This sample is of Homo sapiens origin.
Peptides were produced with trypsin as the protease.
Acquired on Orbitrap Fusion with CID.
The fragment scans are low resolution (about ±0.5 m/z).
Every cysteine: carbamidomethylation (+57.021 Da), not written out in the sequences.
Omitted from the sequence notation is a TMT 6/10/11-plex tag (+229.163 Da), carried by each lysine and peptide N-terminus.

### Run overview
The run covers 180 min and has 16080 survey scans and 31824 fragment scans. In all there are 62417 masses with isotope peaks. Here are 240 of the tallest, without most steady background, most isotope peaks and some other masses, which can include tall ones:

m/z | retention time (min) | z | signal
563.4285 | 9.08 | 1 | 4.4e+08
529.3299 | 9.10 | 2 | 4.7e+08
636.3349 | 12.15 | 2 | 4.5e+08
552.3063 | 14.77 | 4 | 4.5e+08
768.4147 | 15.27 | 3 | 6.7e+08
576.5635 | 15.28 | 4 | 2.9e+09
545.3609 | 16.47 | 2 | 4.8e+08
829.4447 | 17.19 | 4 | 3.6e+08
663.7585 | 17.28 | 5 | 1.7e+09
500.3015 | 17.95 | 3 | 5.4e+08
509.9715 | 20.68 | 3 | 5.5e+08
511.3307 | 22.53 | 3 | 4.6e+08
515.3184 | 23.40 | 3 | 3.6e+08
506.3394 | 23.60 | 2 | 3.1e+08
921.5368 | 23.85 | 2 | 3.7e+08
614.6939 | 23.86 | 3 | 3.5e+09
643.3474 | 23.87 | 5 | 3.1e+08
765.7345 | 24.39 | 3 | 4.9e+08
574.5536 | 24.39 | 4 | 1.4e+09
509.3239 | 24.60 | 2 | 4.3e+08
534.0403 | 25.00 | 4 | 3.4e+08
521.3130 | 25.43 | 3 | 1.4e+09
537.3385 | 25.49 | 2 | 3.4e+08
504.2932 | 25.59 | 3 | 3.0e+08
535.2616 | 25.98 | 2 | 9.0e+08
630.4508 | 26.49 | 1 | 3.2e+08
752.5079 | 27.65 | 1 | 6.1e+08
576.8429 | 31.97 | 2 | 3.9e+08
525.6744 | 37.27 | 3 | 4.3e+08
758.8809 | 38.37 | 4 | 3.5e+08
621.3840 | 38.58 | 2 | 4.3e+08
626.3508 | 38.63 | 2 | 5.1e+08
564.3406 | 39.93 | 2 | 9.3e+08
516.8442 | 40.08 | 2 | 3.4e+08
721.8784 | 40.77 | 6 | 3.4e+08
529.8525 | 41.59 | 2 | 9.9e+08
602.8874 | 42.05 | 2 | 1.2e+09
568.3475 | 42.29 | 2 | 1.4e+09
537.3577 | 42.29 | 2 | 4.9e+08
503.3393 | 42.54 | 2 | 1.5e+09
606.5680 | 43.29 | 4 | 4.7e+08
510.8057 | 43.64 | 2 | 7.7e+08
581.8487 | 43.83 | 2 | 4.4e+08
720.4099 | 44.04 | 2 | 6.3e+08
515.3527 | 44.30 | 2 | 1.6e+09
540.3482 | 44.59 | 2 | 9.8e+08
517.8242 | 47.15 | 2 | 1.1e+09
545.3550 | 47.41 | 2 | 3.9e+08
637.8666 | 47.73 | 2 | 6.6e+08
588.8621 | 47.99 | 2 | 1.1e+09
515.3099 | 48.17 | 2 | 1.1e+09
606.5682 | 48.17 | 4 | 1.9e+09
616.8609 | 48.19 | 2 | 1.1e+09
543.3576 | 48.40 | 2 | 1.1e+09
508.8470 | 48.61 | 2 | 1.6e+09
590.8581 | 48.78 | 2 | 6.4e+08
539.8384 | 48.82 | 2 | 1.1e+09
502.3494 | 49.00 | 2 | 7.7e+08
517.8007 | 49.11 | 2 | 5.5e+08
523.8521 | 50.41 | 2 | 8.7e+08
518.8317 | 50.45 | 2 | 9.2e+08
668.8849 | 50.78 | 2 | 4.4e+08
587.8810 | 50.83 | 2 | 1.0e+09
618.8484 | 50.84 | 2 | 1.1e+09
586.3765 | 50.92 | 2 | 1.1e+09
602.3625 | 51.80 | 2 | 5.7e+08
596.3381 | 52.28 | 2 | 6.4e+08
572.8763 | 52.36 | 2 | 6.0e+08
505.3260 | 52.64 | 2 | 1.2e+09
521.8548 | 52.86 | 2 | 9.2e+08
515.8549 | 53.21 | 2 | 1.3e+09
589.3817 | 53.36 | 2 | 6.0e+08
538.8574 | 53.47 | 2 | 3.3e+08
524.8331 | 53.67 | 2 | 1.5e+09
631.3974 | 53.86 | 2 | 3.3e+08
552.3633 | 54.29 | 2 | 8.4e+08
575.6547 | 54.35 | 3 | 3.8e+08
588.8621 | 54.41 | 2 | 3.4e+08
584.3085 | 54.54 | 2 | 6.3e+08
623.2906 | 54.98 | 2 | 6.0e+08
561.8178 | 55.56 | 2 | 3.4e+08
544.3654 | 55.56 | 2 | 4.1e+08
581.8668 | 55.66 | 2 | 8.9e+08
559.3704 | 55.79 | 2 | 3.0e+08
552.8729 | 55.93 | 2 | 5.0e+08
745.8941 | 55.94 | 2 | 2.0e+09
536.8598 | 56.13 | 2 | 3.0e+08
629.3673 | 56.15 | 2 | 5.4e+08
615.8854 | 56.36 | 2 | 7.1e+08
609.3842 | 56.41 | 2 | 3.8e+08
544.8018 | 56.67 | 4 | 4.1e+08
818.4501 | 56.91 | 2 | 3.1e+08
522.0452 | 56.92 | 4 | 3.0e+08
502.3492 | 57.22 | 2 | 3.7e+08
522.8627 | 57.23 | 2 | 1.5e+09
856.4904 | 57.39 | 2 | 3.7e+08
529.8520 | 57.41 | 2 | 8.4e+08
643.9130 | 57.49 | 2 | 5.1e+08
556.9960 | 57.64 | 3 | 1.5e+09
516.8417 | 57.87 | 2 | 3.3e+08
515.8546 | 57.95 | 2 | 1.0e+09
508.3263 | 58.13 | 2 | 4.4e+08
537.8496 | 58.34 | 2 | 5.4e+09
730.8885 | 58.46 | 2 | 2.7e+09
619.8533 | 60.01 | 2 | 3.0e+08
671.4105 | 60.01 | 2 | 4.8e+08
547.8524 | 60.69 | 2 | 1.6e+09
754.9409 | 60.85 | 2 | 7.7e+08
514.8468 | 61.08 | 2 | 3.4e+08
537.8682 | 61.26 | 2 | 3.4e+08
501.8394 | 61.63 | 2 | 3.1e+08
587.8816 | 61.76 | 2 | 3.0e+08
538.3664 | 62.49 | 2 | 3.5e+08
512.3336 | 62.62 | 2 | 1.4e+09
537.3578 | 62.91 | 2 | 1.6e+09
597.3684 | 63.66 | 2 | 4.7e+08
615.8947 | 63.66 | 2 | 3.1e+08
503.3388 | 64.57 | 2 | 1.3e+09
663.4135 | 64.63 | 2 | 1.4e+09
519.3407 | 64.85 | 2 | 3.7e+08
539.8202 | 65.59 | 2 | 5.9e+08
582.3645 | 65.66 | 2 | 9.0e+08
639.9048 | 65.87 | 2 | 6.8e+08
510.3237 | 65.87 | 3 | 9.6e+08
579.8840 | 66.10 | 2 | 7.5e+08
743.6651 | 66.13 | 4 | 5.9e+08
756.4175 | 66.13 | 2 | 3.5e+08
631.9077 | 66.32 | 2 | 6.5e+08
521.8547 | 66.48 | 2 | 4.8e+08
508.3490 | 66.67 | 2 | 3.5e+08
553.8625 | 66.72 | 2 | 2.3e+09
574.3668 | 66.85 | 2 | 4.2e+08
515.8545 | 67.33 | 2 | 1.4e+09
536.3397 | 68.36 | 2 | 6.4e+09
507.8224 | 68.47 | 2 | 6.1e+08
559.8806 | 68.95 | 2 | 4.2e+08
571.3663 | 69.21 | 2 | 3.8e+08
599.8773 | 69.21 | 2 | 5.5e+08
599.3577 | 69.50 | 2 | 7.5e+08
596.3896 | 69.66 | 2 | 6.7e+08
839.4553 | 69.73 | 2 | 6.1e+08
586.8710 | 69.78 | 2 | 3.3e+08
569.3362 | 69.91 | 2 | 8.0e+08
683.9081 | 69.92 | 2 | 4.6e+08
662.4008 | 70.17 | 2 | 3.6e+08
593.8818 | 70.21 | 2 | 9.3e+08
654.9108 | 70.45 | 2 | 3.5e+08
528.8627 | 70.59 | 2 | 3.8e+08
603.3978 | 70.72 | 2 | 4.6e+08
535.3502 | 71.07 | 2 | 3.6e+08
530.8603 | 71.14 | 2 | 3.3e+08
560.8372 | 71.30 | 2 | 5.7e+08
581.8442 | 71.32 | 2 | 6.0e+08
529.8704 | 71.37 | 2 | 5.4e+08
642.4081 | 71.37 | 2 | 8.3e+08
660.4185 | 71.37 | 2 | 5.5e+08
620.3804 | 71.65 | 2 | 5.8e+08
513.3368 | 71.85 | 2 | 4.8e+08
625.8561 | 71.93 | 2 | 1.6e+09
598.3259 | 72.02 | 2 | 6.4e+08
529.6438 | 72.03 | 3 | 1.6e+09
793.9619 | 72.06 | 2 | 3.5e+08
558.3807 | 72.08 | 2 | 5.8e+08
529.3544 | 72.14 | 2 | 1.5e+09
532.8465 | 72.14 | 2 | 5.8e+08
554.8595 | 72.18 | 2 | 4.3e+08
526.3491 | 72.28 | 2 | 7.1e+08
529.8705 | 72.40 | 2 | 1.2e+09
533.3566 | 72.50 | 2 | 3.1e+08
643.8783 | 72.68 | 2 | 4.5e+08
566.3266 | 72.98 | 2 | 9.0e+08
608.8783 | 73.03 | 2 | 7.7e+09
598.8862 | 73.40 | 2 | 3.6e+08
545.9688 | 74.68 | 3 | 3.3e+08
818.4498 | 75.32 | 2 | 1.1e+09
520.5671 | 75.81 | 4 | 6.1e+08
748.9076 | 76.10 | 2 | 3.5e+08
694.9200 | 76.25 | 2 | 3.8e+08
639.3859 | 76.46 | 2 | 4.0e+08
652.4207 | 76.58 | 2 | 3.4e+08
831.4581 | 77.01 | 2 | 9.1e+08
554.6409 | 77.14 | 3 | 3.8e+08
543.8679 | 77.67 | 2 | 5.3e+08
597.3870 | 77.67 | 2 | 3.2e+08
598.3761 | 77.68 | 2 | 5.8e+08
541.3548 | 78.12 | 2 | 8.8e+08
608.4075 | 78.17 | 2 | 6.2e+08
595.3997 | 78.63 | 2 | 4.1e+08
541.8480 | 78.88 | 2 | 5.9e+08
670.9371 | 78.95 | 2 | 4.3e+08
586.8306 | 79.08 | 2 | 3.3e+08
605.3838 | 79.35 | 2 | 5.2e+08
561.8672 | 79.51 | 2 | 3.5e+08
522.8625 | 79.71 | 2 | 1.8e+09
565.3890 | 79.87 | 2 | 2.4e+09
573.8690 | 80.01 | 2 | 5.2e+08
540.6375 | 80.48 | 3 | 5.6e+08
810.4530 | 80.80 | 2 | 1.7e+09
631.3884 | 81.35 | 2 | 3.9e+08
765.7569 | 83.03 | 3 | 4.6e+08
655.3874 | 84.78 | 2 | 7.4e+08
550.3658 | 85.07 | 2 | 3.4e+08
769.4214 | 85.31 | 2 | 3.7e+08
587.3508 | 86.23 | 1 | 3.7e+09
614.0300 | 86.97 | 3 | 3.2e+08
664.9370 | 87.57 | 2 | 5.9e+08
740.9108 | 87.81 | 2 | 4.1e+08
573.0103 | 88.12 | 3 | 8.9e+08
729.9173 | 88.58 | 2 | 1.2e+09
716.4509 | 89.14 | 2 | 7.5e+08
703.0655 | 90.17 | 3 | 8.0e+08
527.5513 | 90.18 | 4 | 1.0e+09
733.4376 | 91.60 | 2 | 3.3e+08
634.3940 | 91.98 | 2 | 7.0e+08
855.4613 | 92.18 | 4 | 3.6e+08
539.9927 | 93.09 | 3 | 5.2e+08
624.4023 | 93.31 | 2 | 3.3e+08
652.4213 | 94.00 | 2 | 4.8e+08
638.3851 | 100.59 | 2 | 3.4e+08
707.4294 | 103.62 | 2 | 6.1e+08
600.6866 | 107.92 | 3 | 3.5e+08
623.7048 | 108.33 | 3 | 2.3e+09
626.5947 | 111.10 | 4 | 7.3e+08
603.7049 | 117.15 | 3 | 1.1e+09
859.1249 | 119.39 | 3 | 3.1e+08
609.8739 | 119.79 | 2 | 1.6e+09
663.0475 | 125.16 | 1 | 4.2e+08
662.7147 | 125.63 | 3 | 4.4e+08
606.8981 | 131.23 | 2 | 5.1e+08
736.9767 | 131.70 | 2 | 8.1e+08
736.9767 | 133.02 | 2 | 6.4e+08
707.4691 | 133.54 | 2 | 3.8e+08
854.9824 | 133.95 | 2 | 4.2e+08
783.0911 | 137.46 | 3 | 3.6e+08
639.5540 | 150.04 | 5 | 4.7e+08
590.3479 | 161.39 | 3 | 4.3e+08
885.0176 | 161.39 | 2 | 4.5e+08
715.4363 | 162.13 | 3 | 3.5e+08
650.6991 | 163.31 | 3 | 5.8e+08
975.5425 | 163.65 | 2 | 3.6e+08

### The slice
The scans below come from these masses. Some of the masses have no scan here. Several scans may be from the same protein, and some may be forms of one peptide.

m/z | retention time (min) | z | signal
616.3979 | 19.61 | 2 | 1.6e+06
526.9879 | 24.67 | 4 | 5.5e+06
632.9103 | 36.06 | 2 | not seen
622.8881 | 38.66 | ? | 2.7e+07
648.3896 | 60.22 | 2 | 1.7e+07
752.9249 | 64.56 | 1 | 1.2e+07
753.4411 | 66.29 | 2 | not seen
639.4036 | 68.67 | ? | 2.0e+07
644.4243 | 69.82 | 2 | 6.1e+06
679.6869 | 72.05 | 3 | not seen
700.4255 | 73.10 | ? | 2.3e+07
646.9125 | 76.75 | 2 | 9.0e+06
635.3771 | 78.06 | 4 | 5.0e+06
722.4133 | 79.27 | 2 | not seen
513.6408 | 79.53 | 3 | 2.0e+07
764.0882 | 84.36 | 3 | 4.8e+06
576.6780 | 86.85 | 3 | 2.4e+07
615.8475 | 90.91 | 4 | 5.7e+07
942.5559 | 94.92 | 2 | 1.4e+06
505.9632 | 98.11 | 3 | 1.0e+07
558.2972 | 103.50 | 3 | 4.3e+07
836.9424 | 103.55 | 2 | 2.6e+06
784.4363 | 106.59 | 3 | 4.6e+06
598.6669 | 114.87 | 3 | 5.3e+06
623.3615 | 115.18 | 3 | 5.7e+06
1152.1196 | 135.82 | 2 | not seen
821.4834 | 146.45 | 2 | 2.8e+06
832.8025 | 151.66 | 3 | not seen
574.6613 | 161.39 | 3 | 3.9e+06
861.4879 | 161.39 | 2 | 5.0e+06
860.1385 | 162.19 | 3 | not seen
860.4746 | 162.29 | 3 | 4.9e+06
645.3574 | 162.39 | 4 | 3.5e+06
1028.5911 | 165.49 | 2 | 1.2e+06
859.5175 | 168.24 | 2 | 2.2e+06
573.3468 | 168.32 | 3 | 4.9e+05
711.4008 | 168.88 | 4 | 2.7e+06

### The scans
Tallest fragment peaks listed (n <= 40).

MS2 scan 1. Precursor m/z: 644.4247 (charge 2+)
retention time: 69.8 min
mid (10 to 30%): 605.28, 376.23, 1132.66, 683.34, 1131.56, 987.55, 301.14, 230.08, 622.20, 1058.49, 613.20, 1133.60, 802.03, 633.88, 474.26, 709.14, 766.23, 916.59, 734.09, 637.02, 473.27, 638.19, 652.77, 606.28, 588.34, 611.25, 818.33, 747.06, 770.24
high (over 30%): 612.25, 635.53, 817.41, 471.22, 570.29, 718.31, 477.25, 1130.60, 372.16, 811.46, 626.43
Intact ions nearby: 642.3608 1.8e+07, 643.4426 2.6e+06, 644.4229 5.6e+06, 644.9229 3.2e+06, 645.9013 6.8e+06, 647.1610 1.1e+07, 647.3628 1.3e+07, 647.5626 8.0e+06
Fragment ions: 635.53 is prec-H2O++; 817.41 is y5; 471.22 is b3; 570.29 is b4; 718.31 is y4; 477.25 is y2; 372.16 is b2; 811.46 is b6; 605.28 is y3; 376.23 is y1; 683.34 is b5; 987.55 is y7; 301.14 is b1; 916.59 is y6; 606.28 is y3 isotope; 588.34 is y3-NH3; 818.33 is y5 isotope
Leading candidate: AAVVLQTK
Match confidence: high

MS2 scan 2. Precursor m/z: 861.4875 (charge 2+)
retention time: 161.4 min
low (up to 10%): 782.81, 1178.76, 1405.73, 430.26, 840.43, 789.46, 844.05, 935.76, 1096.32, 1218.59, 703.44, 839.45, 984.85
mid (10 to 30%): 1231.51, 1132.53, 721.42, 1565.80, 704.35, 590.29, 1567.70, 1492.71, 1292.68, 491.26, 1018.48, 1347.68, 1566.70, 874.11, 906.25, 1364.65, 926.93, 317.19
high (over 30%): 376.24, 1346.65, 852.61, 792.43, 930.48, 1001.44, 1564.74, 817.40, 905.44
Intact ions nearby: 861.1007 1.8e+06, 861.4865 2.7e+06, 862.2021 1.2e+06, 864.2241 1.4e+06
Fragment ions: 376.24 is y1; 1346.65 is b10; 852.61 is prec-H2O++; 792.43 is y5; 930.48 is b6; 1001.44 is b7; 817.40 is b5; 905.44 is y6; 1231.51 is b9; 1132.53 is b8; 721.42 is y4; 704.35 is b4; 590.29 is y3; 1292.68 is y9; 491.26 is y2; 1018.48 is y7; 1347.68 is b10 isotope; 906.25 is y6 isotope; 317.19 is b1; 1178.76 is y8; 1405.73 is y10; 430.26 is b2
Leading candidate: SLNCIIAMVDK
Match confidence: high

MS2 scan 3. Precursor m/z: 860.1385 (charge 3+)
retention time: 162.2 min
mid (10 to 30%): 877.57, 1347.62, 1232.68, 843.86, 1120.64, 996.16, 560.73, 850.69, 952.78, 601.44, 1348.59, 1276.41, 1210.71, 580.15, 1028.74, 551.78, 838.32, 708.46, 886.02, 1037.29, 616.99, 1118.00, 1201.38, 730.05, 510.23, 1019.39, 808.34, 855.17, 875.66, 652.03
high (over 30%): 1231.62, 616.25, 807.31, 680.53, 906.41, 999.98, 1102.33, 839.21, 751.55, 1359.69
Fragment ions: 1231.62 is y9; 616.25 is y9++; 807.31 is b5; 680.53 is y11++; 906.41 is b6; 999.98 is b17++; 1102.33 is b19++; 1359.69 is y11; 877.57 is y15-H2O++; 1347.62 is b11; 1232.68 is y9 isotope; 1120.64 is b8; 560.73 is b8++; 1348.59 is b11 isotope; 580.15 is y3; 1028.74 is b18++; 838.32 is y5-NH3; 708.46 is y4; 1118.00 is y19++; 730.05 is y12++; 510.23 is b7++; 1019.39 is b7; 808.34 is b5 isotope; 652.03 is y10++
Leading candidate: DALYDVITVGAPAAHFQGFK
Match confidence: high

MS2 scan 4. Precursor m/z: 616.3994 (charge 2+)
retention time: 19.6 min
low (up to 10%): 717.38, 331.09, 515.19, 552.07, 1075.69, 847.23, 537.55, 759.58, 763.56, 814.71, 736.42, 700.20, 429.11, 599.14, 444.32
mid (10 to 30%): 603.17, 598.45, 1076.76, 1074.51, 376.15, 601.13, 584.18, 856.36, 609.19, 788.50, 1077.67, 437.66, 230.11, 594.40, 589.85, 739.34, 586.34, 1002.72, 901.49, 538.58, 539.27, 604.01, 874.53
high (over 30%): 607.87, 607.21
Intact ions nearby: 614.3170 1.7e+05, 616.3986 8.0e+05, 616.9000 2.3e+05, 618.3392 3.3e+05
Fragment ions: 607.21 is prec-H2O++; 376.15 is y1; 856.36 is b6; 788.50 is y5; 586.34 is b4; 901.49 is y6; 717.38 is y4; 331.09 is b1; 515.19 is b3; 700.20 is b5; 444.32 is b2
Leading candidate: TIAANRK
Match confidence: high

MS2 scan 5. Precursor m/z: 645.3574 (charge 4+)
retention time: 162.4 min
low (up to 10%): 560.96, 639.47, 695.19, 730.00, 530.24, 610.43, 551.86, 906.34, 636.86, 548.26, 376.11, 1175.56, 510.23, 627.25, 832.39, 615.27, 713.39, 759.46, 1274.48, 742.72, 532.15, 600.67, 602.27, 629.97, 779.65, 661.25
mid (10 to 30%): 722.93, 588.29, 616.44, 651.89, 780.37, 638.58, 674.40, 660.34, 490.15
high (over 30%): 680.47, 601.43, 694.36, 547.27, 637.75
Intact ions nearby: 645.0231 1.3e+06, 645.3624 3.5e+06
The same neutral mass as scan 3, in a different charge state and at about the same time. Shared peaks include that scan's b6, b8++, y9++, y10++, y11++ and y12++.
Fragment ions: 680.47 is y11++; 722.93 is b12++; 616.44 is y9++; 651.89 is y10++; 780.37 is y13++; 674.40 is b11++ or b4-H2O; 560.96 is b8++; 730.00 is y12++; 906.34 is b6; 376.11 is y1
Leading candidate: DALYDVITVGAPAAHFQGFK
Match confidence: fairly high

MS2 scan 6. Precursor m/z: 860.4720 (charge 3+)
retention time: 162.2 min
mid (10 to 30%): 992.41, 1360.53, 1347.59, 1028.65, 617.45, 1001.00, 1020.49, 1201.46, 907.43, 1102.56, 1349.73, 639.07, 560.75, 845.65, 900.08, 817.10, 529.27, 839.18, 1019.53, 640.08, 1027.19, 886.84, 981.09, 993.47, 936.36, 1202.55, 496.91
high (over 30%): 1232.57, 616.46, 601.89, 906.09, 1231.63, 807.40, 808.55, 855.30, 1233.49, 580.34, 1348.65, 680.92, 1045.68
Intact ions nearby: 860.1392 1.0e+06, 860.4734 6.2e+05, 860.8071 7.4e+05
Fragment ions: 616.46 is y9++; 1231.63 is y9; 807.40 is b5; 855.30 is y5; 580.34 is y3; 992.41 is y6; 1347.59 is b11; 1028.65 is b18++; 1201.46 is b9-H2O; 1102.56 is b8-H2O or b19++; 639.07 is b10++; 560.75 is b8++; 529.27 is b3; 1019.53 is b7; 886.84 is y15++; 993.47 is y6 isotope; 936.36 is b16++; 1202.55 is b9-H2O isotope; 496.91 is y6++
Leading candidate: DALYDVITVGAPAAHFQGFK selected as M+1
Match confidence: low
Alternatives: DALYDVITVGAPAAHFQ(+0.98)GFK - very low
Either deamidation, or the instrument picked a heavier isotope.

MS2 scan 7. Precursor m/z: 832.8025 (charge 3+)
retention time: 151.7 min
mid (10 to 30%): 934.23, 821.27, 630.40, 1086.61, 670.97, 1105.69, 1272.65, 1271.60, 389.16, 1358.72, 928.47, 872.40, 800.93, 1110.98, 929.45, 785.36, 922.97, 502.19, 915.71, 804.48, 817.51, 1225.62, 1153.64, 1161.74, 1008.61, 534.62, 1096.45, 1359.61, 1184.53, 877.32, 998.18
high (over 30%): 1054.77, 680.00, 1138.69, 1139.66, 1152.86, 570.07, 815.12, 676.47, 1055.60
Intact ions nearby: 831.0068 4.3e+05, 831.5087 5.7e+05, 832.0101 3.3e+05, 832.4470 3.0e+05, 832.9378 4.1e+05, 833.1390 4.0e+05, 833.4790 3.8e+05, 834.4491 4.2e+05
Fragment ions: 1054.77 is b18++; 680.00 is b11++; 1138.69 is y10; 1152.86 is b20-H2O++; 570.07 is y10++; 934.23 is b16++; 630.40 is y5; 1086.61 is b8; 670.97 is b11-H2O++; 1271.60 is b10; 389.16 is y3; 1358.72 is b11; 928.47 is y8; 872.40 is b6; 785.36 is b13++; 502.19 is y4; 1225.62 is y11; 1161.74 is b20++; 1359.61 is b11 isotope; 877.32 is b15++; 998.18 is b17++
Leading candidate: QLENGTTLGQSPLGQIQLTIR
Match confidence: fairly high

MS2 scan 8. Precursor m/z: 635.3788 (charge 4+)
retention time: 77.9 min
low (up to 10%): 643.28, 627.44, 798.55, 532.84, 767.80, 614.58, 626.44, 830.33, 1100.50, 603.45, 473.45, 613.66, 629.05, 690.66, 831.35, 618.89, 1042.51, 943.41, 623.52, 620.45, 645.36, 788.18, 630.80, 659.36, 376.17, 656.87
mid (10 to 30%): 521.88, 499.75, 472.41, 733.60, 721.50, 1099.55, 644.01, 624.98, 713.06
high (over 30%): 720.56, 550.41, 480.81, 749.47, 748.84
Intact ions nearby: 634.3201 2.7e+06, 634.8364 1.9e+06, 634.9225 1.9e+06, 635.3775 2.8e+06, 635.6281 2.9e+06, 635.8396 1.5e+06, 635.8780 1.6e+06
Fragment ions: 720.56 is y10++; 550.41 is b9++; 480.81 is y10+++; 748.84 is y11++; 521.88 is b8++; 499.75 is y11+++; 472.41 is b7++; 1099.55 is b9; 643.28 is y8++; 627.44 is b11++; 798.55 is y12++; 532.84 is y12+++; 830.33 is b6; 1100.50 is b9 isotope; 1042.51 is b8; 943.41 is b7; 376.17 is y1
Leading candidate: NISSAQIVGPGPKPEASAK
Match confidence: fairly high

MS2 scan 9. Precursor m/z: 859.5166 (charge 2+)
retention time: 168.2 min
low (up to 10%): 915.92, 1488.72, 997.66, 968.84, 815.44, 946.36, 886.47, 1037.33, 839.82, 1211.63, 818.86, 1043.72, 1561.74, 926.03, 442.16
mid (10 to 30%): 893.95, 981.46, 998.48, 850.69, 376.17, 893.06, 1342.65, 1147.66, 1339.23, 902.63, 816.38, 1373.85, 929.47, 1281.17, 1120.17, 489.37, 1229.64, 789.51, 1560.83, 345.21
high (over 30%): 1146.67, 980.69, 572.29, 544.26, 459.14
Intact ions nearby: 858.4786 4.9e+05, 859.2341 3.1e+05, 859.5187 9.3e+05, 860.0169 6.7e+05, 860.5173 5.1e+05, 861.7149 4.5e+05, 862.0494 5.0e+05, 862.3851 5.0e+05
Fragment ions: 1146.67 is y8; 572.29 is b3; 544.26 is a3; 459.14 is b2; 850.69 is prec-H2O++; 376.17 is y1; 1342.65 is b10; 1147.66 is y8 isotope; 902.63 is y6; 816.38 is b5; 1373.85 is y10; 929.47 is b6; 489.37 is y2; 1229.64 is b9; 789.51 is y5; 345.21 is b1; 1211.63 is b9-H2O; 1043.72 is b7; 442.16 is b2-NH3
Leading candidate: DNLPFLNSVLK
Match confidence: high

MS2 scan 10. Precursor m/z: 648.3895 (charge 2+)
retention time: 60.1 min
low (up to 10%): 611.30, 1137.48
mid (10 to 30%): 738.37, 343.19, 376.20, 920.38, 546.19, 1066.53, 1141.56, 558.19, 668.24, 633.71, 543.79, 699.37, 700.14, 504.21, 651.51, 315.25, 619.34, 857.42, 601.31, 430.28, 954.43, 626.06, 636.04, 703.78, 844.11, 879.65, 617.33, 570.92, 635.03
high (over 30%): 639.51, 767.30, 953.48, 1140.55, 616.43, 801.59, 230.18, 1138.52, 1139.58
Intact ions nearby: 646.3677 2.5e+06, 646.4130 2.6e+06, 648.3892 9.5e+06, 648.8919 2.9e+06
Fragment ions: 639.51 is prec-H2O++; 953.48 is y6; 738.37 is y4; 343.19 is b1; 376.20 is y1; 920.38 is b6; 558.19 is b3; 504.21 is y2; 315.25 is a1; 430.28 is b2; 954.43 is y6 isotope
Leading candidate: ISQSFQK
Match confidence: high

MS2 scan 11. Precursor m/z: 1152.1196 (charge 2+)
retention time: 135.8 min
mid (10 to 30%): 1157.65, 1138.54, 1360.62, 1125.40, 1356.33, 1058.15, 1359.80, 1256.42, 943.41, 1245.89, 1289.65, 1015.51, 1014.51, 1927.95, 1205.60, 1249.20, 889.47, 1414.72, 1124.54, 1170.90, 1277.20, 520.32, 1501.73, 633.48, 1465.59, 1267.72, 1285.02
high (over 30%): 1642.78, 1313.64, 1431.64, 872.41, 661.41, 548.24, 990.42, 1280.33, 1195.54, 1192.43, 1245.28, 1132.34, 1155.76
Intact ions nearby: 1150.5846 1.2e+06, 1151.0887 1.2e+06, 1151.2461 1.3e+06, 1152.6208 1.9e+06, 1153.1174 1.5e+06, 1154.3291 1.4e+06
Fragment ions: 1642.78 is y14; 1313.64 is y11; 1431.64 is b13; 872.41 is y6; 661.41 is b5; 548.24 is b4; 990.42 is b8; 1360.62 is b12; 943.41 is y7; 1289.65 is b11; 1014.51 is y8; 1927.95 is b18; 889.47 is b7; 1414.72 is y12; 520.32 is a4
Leading candidate: GGGFLPMTPMAAAPEGNVK
Match confidence: fairly high

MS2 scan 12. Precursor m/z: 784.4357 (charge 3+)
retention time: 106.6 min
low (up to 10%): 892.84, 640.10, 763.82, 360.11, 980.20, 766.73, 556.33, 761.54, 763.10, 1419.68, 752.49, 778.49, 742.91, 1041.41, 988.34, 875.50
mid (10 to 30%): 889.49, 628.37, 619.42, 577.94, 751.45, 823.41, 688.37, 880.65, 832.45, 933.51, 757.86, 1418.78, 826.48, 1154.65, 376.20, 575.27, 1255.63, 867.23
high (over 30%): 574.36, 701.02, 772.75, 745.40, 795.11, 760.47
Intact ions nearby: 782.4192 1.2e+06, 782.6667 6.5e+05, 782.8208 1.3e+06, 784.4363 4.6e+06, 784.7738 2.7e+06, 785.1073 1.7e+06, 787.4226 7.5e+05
Fragment ions: 574.36 is y3; 701.02 is b11-H2O++; 745.40 is y5; 795.11 is b13-H2O++; 760.47 is b12++; 889.49 is b15++; 628.37 is b10++ or a4; 619.42 is b10-H2O++; 577.94 is b9++; 751.45 is b12-H2O++; 823.41 is b14-H2O++; 688.37 is y4; 880.65 is b15-H2O++; 832.45 is y6; 933.51 is y7; 1418.78 is b11; 826.48 is b6; 1154.65 is b9; 376.20 is y1; 575.27 is y3 isotope; 1255.63 is b10; 763.82 is y12++; 556.33 is y3-H2O; 1419.68 is b11 isotope; 778.49 is prec-H2O+++; 1041.41 is b8
Leading candidate: QALNGLSQLTYTSGNPTK
Match confidence: high

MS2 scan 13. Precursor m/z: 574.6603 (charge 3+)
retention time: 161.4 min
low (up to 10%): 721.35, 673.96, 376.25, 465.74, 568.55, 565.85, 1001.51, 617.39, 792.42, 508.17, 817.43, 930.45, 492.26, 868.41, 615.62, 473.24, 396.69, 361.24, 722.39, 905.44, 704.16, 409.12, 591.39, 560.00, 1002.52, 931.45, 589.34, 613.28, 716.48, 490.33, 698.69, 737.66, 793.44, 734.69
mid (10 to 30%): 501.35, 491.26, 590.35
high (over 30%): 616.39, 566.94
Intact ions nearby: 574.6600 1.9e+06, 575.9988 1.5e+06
The same neutral mass as scan 2, at another charge and at about the same time. Recurring here: scan 2's b6, b7, y1, y2, y3, y4, y5 and y6.
Fragment ions: 616.39 is b9++; 566.94 is b8++; 501.35 is b7++; 491.26 is y2; 590.35 is y3; 721.35 is y4; 673.96 is b10++; 376.25 is y1; 465.74 is b6++; 1001.51 is b7; 792.42 is y5; 817.43 is b5; 930.45 is b6; 473.24 is y2-H2O; 396.69 is y5++; 361.24 is y4++; 722.39 is y4 isotope; 905.44 is y6; 591.39 is y3 isotope; 1002.52 is b7 isotope; 931.45 is b6 isotope; 793.44 is y5 isotope
Leading candidate: SLNCIIAMVDK
Match confidence: high

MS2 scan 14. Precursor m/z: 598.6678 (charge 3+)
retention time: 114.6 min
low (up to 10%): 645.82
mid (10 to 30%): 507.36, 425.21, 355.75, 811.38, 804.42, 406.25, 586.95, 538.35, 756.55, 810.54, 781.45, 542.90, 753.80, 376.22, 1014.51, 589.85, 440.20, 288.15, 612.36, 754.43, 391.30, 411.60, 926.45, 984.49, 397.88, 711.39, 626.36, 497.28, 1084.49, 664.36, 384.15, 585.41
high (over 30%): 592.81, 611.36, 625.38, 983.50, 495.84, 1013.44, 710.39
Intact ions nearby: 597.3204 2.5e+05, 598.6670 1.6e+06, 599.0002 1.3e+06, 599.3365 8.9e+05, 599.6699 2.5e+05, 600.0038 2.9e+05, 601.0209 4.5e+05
Fragment ions: 611.36 is b4; 625.38 is y5; 983.50 is b8; 1013.44 is y8; 710.39 is b5; 507.36 is y8++; 425.21 is y3; 811.38 is y6; 406.25 is y6++; 538.35 is y4; 810.54 is b13++; 781.45 is b6; 542.90 is y9++; 753.80 is b12++; 1014.51 is y8 isotope; 288.15 is y2; 612.36 is b4 isotope; 926.45 is y7; 984.49 is b8 isotope; 711.39 is b5 isotope; 626.36 is y5 isotope; 497.28 is b3; 1084.49 is y9; 384.15 is b2; 585.41 is b9++
Leading candidate: PGINVASDWSIHLR
Match confidence: high

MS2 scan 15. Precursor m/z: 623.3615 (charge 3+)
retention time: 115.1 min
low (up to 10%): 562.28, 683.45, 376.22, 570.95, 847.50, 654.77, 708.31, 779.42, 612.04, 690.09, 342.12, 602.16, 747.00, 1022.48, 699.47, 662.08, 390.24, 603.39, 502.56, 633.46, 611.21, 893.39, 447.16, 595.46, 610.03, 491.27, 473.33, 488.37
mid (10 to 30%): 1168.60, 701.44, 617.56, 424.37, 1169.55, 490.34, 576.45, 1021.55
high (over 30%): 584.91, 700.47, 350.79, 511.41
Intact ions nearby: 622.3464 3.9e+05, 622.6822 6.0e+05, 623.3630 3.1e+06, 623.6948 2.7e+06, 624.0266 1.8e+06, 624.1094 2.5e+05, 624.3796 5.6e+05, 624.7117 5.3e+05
Fragment ions: 584.91 is b8++; 700.47 is y4; 350.79 is y4++; 511.41 is b7++; 1168.60 is b8; 701.44 is y4 isotope; 617.56 is prec-H2O+++; 424.37 is y5++; 1169.55 is b8 isotope; 490.34 is y2; 1021.55 is b7; 683.45 is y4-NH3; 376.22 is y1; 847.50 is y5; 708.31 is b4; 779.42 is b5; 690.09 is b10++; 747.00 is b11++; 1022.48 is b7 isotope; 633.46 is b9++; 893.39 is b6; 447.16 is b6++; 491.27 is y2 isotope; 473.33 is y2-NH3
Leading candidate: TYTIANQFPLNK
Match confidence: high

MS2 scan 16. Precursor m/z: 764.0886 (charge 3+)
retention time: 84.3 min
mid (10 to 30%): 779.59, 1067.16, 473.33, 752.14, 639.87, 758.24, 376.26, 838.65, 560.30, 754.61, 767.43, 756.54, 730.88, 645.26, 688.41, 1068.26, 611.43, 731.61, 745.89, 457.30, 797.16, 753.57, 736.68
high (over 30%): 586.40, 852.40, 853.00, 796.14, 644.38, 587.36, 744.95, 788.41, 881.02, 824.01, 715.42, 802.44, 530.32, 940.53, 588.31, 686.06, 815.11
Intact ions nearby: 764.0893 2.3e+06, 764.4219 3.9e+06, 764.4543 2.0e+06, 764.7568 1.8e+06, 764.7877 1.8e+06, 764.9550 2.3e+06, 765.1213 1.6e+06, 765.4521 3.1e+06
Fragment ions: 852.40 is b15++; 644.38 is y5; 587.36 is y4; 744.95 is b12++; 788.41 is y15++ or b13++; 881.02 is b16++; 824.01 is b14++; 715.42 is y6 or b4; 802.44 is y7; 530.32 is y3; 588.31 is y4 isotope; 815.11 is b14-H2O++; 779.59 is b13-H2O++ or y15-H2O++; 639.87 is b10++; 758.24 is prec-H2O+++; 376.26 is y1; 645.26 is y5 isotope; 688.41 is b11++; 611.43 is b9++
Leading candidate: RESLTSFGNGPLSAGGPGK
Match confidence: high

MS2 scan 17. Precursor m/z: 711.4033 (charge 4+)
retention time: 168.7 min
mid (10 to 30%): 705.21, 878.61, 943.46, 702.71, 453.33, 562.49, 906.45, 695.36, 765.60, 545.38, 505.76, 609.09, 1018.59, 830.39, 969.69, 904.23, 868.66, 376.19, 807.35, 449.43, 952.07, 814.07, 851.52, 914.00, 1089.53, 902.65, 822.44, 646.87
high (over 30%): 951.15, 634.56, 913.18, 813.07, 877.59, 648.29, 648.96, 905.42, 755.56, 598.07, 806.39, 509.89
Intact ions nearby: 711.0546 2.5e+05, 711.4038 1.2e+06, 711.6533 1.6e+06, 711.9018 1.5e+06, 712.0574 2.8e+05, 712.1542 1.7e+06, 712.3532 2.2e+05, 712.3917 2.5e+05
Fragment ions: 913.18 is y14++; 813.07 is y12++; 877.59 is y13++; 648.29 is y9++; 905.42 is b6; 755.56 is y11++; 598.07 is y8++; 806.39 is b5; 705.21 is y10++; 453.33 is b2-H2O or b6++; 562.49 is y7++; 906.45 is b6 isotope; 765.60 is b12-H2O++; 505.76 is y6++; 609.09 is y14+++; 1018.59 is b7; 969.69 is y15++; 868.66 is y13-H2O++; 376.19 is y1; 807.35 is b5 isotope; 449.43 is y5++; 851.52 is b14-H2O++; 1089.53 is b8; 646.87 is y15+++
Leading candidate: QIGYDVLAEDTITALLHNNRK
Match confidence: high

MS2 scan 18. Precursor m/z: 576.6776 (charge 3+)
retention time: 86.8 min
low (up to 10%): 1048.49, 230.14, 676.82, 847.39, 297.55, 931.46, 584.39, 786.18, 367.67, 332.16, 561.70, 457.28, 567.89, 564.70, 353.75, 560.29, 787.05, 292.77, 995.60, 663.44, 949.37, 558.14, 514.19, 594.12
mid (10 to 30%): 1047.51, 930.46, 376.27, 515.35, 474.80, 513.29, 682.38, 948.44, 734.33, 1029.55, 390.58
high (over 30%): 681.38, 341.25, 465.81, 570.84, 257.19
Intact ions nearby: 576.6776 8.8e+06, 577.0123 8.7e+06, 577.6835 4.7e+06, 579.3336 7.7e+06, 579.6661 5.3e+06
Fragment ions: 681.38 is y4; 341.25 is y4++; 465.81 is b6-H2O++; 570.84 is prec-H2O+++; 257.19 is y2++; 1047.51 is b7; 930.46 is b6-H2O; 376.27 is y1; 515.35 is b7-H2O++; 474.80 is b6++; 513.29 is y2; 682.38 is y4 isotope; 948.44 is b6; 734.33 is b4; 1029.55 is b7-H2O; 390.58 is y5++; 1048.49 is b7 isotope; 676.82 is b10++; 847.39 is b5; 584.39 is y3; 457.28 is b2; 292.77 is y3++; 663.44 is y4-H2O; 949.37 is b6 isotope; 514.19 is y2 isotope
Leading candidate: INNYLTVPAHK
Match confidence: high

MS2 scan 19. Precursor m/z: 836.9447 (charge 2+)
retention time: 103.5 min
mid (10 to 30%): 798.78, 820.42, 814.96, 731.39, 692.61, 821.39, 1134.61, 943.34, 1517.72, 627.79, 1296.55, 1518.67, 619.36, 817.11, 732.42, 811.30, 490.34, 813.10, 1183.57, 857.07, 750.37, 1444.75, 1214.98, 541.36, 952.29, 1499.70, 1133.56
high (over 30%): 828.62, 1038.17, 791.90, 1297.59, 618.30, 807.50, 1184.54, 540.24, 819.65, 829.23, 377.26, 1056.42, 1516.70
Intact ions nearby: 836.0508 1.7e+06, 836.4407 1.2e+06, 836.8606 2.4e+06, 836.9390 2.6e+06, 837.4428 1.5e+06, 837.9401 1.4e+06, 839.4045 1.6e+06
Fragment ions: 618.30 is b3; 540.24 is y4; 829.23 is y6; 377.26 is b1; 731.39 is b4; 1296.55 is y10; 811.30 is y6-H2O; 490.34 is b2; 1183.57 is y9; 1133.56 is b7
Leading candidate: FLQLLCENHNR
Match confidence: high

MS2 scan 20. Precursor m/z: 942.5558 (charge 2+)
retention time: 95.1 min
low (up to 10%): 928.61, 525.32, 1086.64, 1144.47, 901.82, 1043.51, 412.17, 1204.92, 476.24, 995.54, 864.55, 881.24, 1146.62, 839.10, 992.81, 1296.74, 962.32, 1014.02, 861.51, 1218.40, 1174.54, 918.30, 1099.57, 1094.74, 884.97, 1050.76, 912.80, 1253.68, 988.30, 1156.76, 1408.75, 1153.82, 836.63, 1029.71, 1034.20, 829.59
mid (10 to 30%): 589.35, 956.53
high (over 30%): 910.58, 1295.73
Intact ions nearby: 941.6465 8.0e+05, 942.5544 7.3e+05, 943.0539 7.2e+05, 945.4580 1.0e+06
Fragment ions: 910.58 is b6-H2O; 1295.73 is y10; 589.35 is b3; 956.53 is y7; 928.61 is b6; 476.24 is b2; 1296.74 is y10 isotope; 1408.75 is y11
Leading candidate: M(+15.99)VIPNQPPLTATK
Match confidence: fairly high

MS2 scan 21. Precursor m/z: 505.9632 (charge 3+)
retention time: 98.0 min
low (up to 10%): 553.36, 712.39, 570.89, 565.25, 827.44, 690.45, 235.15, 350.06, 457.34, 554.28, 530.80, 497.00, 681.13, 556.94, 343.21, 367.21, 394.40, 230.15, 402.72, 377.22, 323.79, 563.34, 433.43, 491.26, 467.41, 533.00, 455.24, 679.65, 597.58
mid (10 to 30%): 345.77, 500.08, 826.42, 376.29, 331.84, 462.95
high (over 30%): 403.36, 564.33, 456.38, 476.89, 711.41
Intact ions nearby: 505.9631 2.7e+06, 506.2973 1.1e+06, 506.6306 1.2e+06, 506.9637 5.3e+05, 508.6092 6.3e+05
Fragment ions: 403.36 is b5++; 564.33 is y3; 456.38 is b2; 476.89 is b6++; 711.41 is y4; 345.77 is b4++; 500.08 is prec-H2O+++; 826.42 is y5; 376.29 is y1; 553.36 is b3; 712.39 is y4 isotope; 570.89 is b8++; 565.25 is y3 isotope; 827.44 is y5 isotope; 690.45 is b4; 457.34 is b2 isotope; 530.80 is y7++; 343.21 is b1; 394.40 is b5-H2O++; 377.22 is y1 isotope
Leading candidate: LIPHDFGMK
Match confidence: high

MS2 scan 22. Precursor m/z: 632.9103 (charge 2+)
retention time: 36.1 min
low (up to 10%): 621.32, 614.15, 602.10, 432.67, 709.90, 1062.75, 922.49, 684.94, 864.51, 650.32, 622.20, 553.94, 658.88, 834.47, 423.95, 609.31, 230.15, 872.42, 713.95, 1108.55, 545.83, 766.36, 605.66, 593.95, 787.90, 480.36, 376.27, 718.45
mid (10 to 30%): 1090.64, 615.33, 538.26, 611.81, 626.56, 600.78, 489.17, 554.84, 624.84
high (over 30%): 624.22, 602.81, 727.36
Fragment ions: 624.22 is prec-H2O++; 727.36 is b4; 1090.64 is b7; 538.26 is y4; 489.17 is b6++; 624.84 is prec-NH3++; 432.67 is b5++; 922.49 is y7; 864.51 is b5; 650.32 is y5-NH3; 545.83 is b7++; 766.36 is y6
Leading candidate: IRVEHIIR
Match confidence: fairly high

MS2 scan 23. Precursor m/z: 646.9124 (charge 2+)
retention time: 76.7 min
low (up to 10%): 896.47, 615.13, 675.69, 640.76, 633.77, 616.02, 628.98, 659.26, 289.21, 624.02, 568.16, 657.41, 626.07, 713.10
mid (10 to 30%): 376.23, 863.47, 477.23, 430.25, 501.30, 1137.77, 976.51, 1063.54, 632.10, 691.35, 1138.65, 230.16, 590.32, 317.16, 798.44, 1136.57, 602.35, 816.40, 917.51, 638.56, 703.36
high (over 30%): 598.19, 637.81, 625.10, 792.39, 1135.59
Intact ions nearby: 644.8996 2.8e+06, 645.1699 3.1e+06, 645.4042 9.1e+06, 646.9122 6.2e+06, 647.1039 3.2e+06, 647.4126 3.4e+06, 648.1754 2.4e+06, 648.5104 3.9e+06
Fragment ions: 637.81 is prec-H2O++; 792.39 is y5; 376.23 is y1; 863.47 is y6; 477.23 is y2; 430.25 is b2; 501.30 is b3; 976.51 is y7; 691.35 is y4; 590.32 is y3; 317.16 is b1; 798.44 is b6-H2O; 602.35 is b4; 816.40 is b6; 917.51 is b7; 703.36 is b5; 289.21 is a1
Leading candidate: SLATTLTK
Match confidence: high

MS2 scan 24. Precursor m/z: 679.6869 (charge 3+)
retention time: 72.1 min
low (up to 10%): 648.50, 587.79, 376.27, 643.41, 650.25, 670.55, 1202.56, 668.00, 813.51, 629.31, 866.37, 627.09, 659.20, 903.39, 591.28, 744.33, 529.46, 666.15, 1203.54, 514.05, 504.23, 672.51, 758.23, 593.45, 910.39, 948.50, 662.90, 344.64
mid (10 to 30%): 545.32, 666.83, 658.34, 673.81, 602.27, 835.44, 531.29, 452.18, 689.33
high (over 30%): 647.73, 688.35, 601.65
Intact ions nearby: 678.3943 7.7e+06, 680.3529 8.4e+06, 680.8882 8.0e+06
Fragment ions: 688.35 is y4; 601.65 is b7++; 545.32 is b6++; 673.81 is prec-H2O+++; 835.44 is y5; 452.18 is b5++; 689.33 is y4 isotope; 376.27 is y1; 1202.56 is b7; 629.31 is b3; 903.39 is b5; 591.28 is y3; 1203.54 is b7 isotope; 504.23 is y2; 948.50 is y6; 344.64 is y4++
Leading candidate: VYHCNWLM(+15.99)PSQK
Match confidence: high

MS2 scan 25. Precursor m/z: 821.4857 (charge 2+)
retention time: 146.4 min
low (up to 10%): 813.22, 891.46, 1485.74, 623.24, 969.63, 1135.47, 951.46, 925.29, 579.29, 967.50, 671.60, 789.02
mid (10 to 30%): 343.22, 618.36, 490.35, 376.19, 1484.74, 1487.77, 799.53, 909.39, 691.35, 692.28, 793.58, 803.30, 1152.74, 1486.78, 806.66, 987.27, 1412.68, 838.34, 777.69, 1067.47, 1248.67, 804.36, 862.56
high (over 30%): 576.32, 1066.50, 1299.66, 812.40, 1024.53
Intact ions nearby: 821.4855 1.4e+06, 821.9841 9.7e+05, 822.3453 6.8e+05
Fragment ions: 576.32 is y3; 1066.50 is b7; 1299.66 is y9; 812.40 is prec-H2O++; 1024.53 is y7; 343.22 is b1; 618.36 is b3; 490.35 is b2; 376.19 is y1; 691.35 is y4; 838.34 is b5; 1067.47 is b7 isotope; 1248.67 is b9-H2O; 1135.47 is b8-H2O or y8-NH3; 951.46 is b6; 967.50 is y6
Leading candidate: IFQGYIDSLK
Match confidence: high

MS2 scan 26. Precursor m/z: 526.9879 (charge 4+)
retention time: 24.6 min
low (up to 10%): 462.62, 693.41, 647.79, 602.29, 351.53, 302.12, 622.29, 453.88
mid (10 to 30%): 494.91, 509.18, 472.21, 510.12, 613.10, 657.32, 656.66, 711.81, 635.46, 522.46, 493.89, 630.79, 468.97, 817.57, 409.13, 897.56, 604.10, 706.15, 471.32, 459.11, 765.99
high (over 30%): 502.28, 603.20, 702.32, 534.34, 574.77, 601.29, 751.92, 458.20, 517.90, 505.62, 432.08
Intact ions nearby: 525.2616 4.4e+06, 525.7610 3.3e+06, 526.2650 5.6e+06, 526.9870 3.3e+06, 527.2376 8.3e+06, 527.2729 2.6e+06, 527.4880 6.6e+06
Fragment ions: 502.28 is y11+++; 603.20 is y4; 702.32 is y5; 601.29 is b3; 751.92 is b10++; 472.21 is y3; 817.57 is b11++; 897.56 is b12++; 604.10 is y4 isotope; 693.41 is b9-H2O++; 602.29 is b3 isotope; 302.12 is y4++; 622.29 is b8++
Leading candidate: AYHPHCFTCVMCHR
Match confidence: high

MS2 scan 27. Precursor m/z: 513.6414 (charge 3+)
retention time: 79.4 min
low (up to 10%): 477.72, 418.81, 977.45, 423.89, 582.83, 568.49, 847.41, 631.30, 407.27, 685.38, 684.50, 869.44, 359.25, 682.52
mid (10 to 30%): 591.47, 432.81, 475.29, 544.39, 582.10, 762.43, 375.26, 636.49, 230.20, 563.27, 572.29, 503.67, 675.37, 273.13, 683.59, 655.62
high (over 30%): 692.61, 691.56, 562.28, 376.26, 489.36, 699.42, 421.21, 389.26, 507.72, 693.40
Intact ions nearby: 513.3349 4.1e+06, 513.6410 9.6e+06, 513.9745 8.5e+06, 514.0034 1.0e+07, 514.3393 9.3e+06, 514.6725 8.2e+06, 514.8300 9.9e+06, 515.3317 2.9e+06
Fragment ions: 562.28 is y2; 376.26 is y1; 489.36 is b6++; 389.26 is b4++; 507.72 is prec-H2O+++; 432.81 is b5++; 544.39 is y2-H2O; 582.10 is b7++; 762.43 is y4; 563.27 is y2 isotope; 675.37 is y3; 977.45 is b6; 423.89 is b5-H2O++; 568.49 is y7-H2O++; 631.30 is b3-NH3; 359.25 is y1-NH3
Leading candidate: RYVESLWK
Match confidence: high

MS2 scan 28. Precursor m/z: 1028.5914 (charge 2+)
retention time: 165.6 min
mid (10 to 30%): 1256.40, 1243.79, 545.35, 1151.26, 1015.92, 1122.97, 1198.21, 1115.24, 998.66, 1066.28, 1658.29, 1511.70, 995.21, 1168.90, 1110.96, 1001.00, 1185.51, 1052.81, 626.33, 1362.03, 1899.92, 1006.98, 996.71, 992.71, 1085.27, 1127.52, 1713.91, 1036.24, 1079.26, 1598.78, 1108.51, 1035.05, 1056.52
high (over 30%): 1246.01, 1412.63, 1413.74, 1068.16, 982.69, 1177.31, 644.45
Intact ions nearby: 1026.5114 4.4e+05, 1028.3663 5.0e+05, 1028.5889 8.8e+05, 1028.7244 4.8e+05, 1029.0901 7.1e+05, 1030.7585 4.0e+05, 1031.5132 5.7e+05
Fragment ions: 1412.63 is y10; 1413.74 is y10 isotope; 644.45 is b4; 545.35 is b3; 998.66 is y6-NH3; 1511.70 is y11; 626.33 is b4-H2O; 1713.91 is y13
Leading candidate: LTTVPTQAFEYLSK
Match confidence: fairly high

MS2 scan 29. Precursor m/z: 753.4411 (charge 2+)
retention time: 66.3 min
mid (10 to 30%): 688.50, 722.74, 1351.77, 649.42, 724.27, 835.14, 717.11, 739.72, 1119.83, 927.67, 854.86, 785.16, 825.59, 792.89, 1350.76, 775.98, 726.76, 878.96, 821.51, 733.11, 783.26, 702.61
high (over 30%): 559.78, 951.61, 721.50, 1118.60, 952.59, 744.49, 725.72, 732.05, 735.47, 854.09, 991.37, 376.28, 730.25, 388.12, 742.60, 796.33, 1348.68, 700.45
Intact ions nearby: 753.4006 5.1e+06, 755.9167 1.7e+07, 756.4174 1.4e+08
Fragment ions: 559.78 is y8++; 1118.60 is y8; 744.49 is prec-H2O++; 376.28 is y1; 388.12 is b2; 796.33 is y5; 649.42 is y4
Leading candidate: GTPPQFSSVK
Match confidence: fairly high

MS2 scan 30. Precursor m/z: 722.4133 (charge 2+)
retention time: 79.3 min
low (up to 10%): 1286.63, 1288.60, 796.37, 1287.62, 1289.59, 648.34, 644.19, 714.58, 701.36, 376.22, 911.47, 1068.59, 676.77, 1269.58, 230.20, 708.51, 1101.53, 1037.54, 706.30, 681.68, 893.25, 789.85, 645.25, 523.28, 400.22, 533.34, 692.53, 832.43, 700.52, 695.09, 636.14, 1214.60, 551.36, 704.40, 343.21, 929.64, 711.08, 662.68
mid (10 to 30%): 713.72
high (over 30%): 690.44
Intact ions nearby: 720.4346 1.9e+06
Fragment ions: 713.72 is prec-H2O++; 796.37 is y4; 648.34 is b3; 376.22 is y1; 911.47 is y5; 1068.59 is b6; 523.28 is y2; 533.34 is b2
Leading candidate: FRDCLFK
Match confidence: high

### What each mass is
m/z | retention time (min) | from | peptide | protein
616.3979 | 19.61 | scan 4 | TIAANRK | FARSB
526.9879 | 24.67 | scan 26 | AYHPHCFTCVMCHR | LPP
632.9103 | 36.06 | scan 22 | IRVEHIIR | IST1
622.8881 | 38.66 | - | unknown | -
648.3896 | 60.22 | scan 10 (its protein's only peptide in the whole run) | ISQSFQK | ADGRL4 (rests on one peptide)
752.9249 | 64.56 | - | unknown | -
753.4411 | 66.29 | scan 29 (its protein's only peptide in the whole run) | GTPPQFSSVK | FAT1 (rests on one peptide)
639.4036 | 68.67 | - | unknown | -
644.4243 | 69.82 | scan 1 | AAVVLQTK | GANAB
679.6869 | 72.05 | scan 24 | VYHCNWLM(+15.99)PSQK | ITPR1
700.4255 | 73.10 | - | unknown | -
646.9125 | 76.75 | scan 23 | SLATTLTK | COPB1
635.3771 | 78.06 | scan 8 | NISSAQIVGPGPKPEASAK | IST1
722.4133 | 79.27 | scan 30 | FRDCLFK | ITPR1 (or a close relative)
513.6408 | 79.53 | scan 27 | RYVESLWK | PLA2G4A
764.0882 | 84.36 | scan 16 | RESLTSFGNGPLSAGGPGK | ITPR1
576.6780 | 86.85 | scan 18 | INNYLTVPAHK | SLC9A1
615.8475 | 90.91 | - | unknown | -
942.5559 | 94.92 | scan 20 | M(+15.99)VIPNQPPLTATK | LPP
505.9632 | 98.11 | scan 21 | LIPHDFGMK | PARP1
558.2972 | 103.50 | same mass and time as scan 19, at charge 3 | FLQLLCENHNR | ITPR1 (or a close relative)
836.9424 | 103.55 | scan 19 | FLQLLCENHNR | ITPR1 (or a close relative)
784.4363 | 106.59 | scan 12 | QALNGLSQLTYTSGNPTK | UACA
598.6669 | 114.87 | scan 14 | PGINVASDWSIHLR | GANAB
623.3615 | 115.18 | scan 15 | TYTIANQFPLNK | FARSB
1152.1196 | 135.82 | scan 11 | GGGFLPMTPMAAAPEGNVK | ITPR1
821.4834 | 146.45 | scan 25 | IFQGYIDSLK | KRT2 (or a close relative), a contaminant
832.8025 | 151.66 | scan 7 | QLENGTTLGQSPLGQIQLTIR | ESYT2
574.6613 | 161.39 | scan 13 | SLNCIIAMVDK | INPP4B
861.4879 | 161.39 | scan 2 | SLNCIIAMVDK | INPP4B
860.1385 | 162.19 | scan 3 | DALYDVITVGAPAAHFQGFK | INPP4B
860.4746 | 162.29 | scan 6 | DALYDVITVGAPAAHFQGFK selected as M+1 (only a guess) | INPP4B, if the peptide is right
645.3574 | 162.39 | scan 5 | DALYDVITVGAPAAHFQGFK | INPP4B
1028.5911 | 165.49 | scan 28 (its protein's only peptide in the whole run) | LTTVPTQAFEYLSK | LRRC4B (rests on one peptide)
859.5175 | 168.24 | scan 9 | DNLPFLNSVLK | INPP4B
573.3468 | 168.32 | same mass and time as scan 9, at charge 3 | DNLPFLNSVLK | INPP4B
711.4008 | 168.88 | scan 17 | QIGYDVLAEDTITALLHNNRK | ITPR1

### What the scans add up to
- Scans 1 and 14: 2 peptides of Neutral alpha-glucosidase AB (GANAB, Q14697). These scans cover residues 901-908 and 931-944 of its 944 residues.
- Scans 2, 3, 5, 9 and 13: 3 peptides of Inositol polyphosphate 4-phosphatase type II (INPP4B, O15327). These scans cover residues 222-232, 358-377 and 531-541 of its 924 residues. Scan 6 may belong here too.
- Scans 4 and 15: 2 peptides of Phenylalanine--tRNA ligase beta subunit (FARSB, Q9NSD9). These scans cover residues 384-395 and 461-467 of its 589 residues.
- Scans 8 and 22: 2 peptides of IST1 homolog (IST1, P53990). These scans cover residues 54-61 and 291-309 of its 364 residues.
- Scans 11, 16, 17, 19, 24 and 30: 6 peptides of Inositol 1,4,5-trisphosphate-gated calcium channel ITPR1 (ITPR1, Q14643). These scans cover residues 53-59, 584-604, 948-966, 1528-1539, 1762-1780 and 1980-1990 of its 2758 residues. 2 of the peptides could also come from a close relative.
- Scans 20 and 26: 2 peptides of Lipoma-preferred partner (LPP, Q93052). These scans cover residues 164-176 and 494-507 of its 612 residues.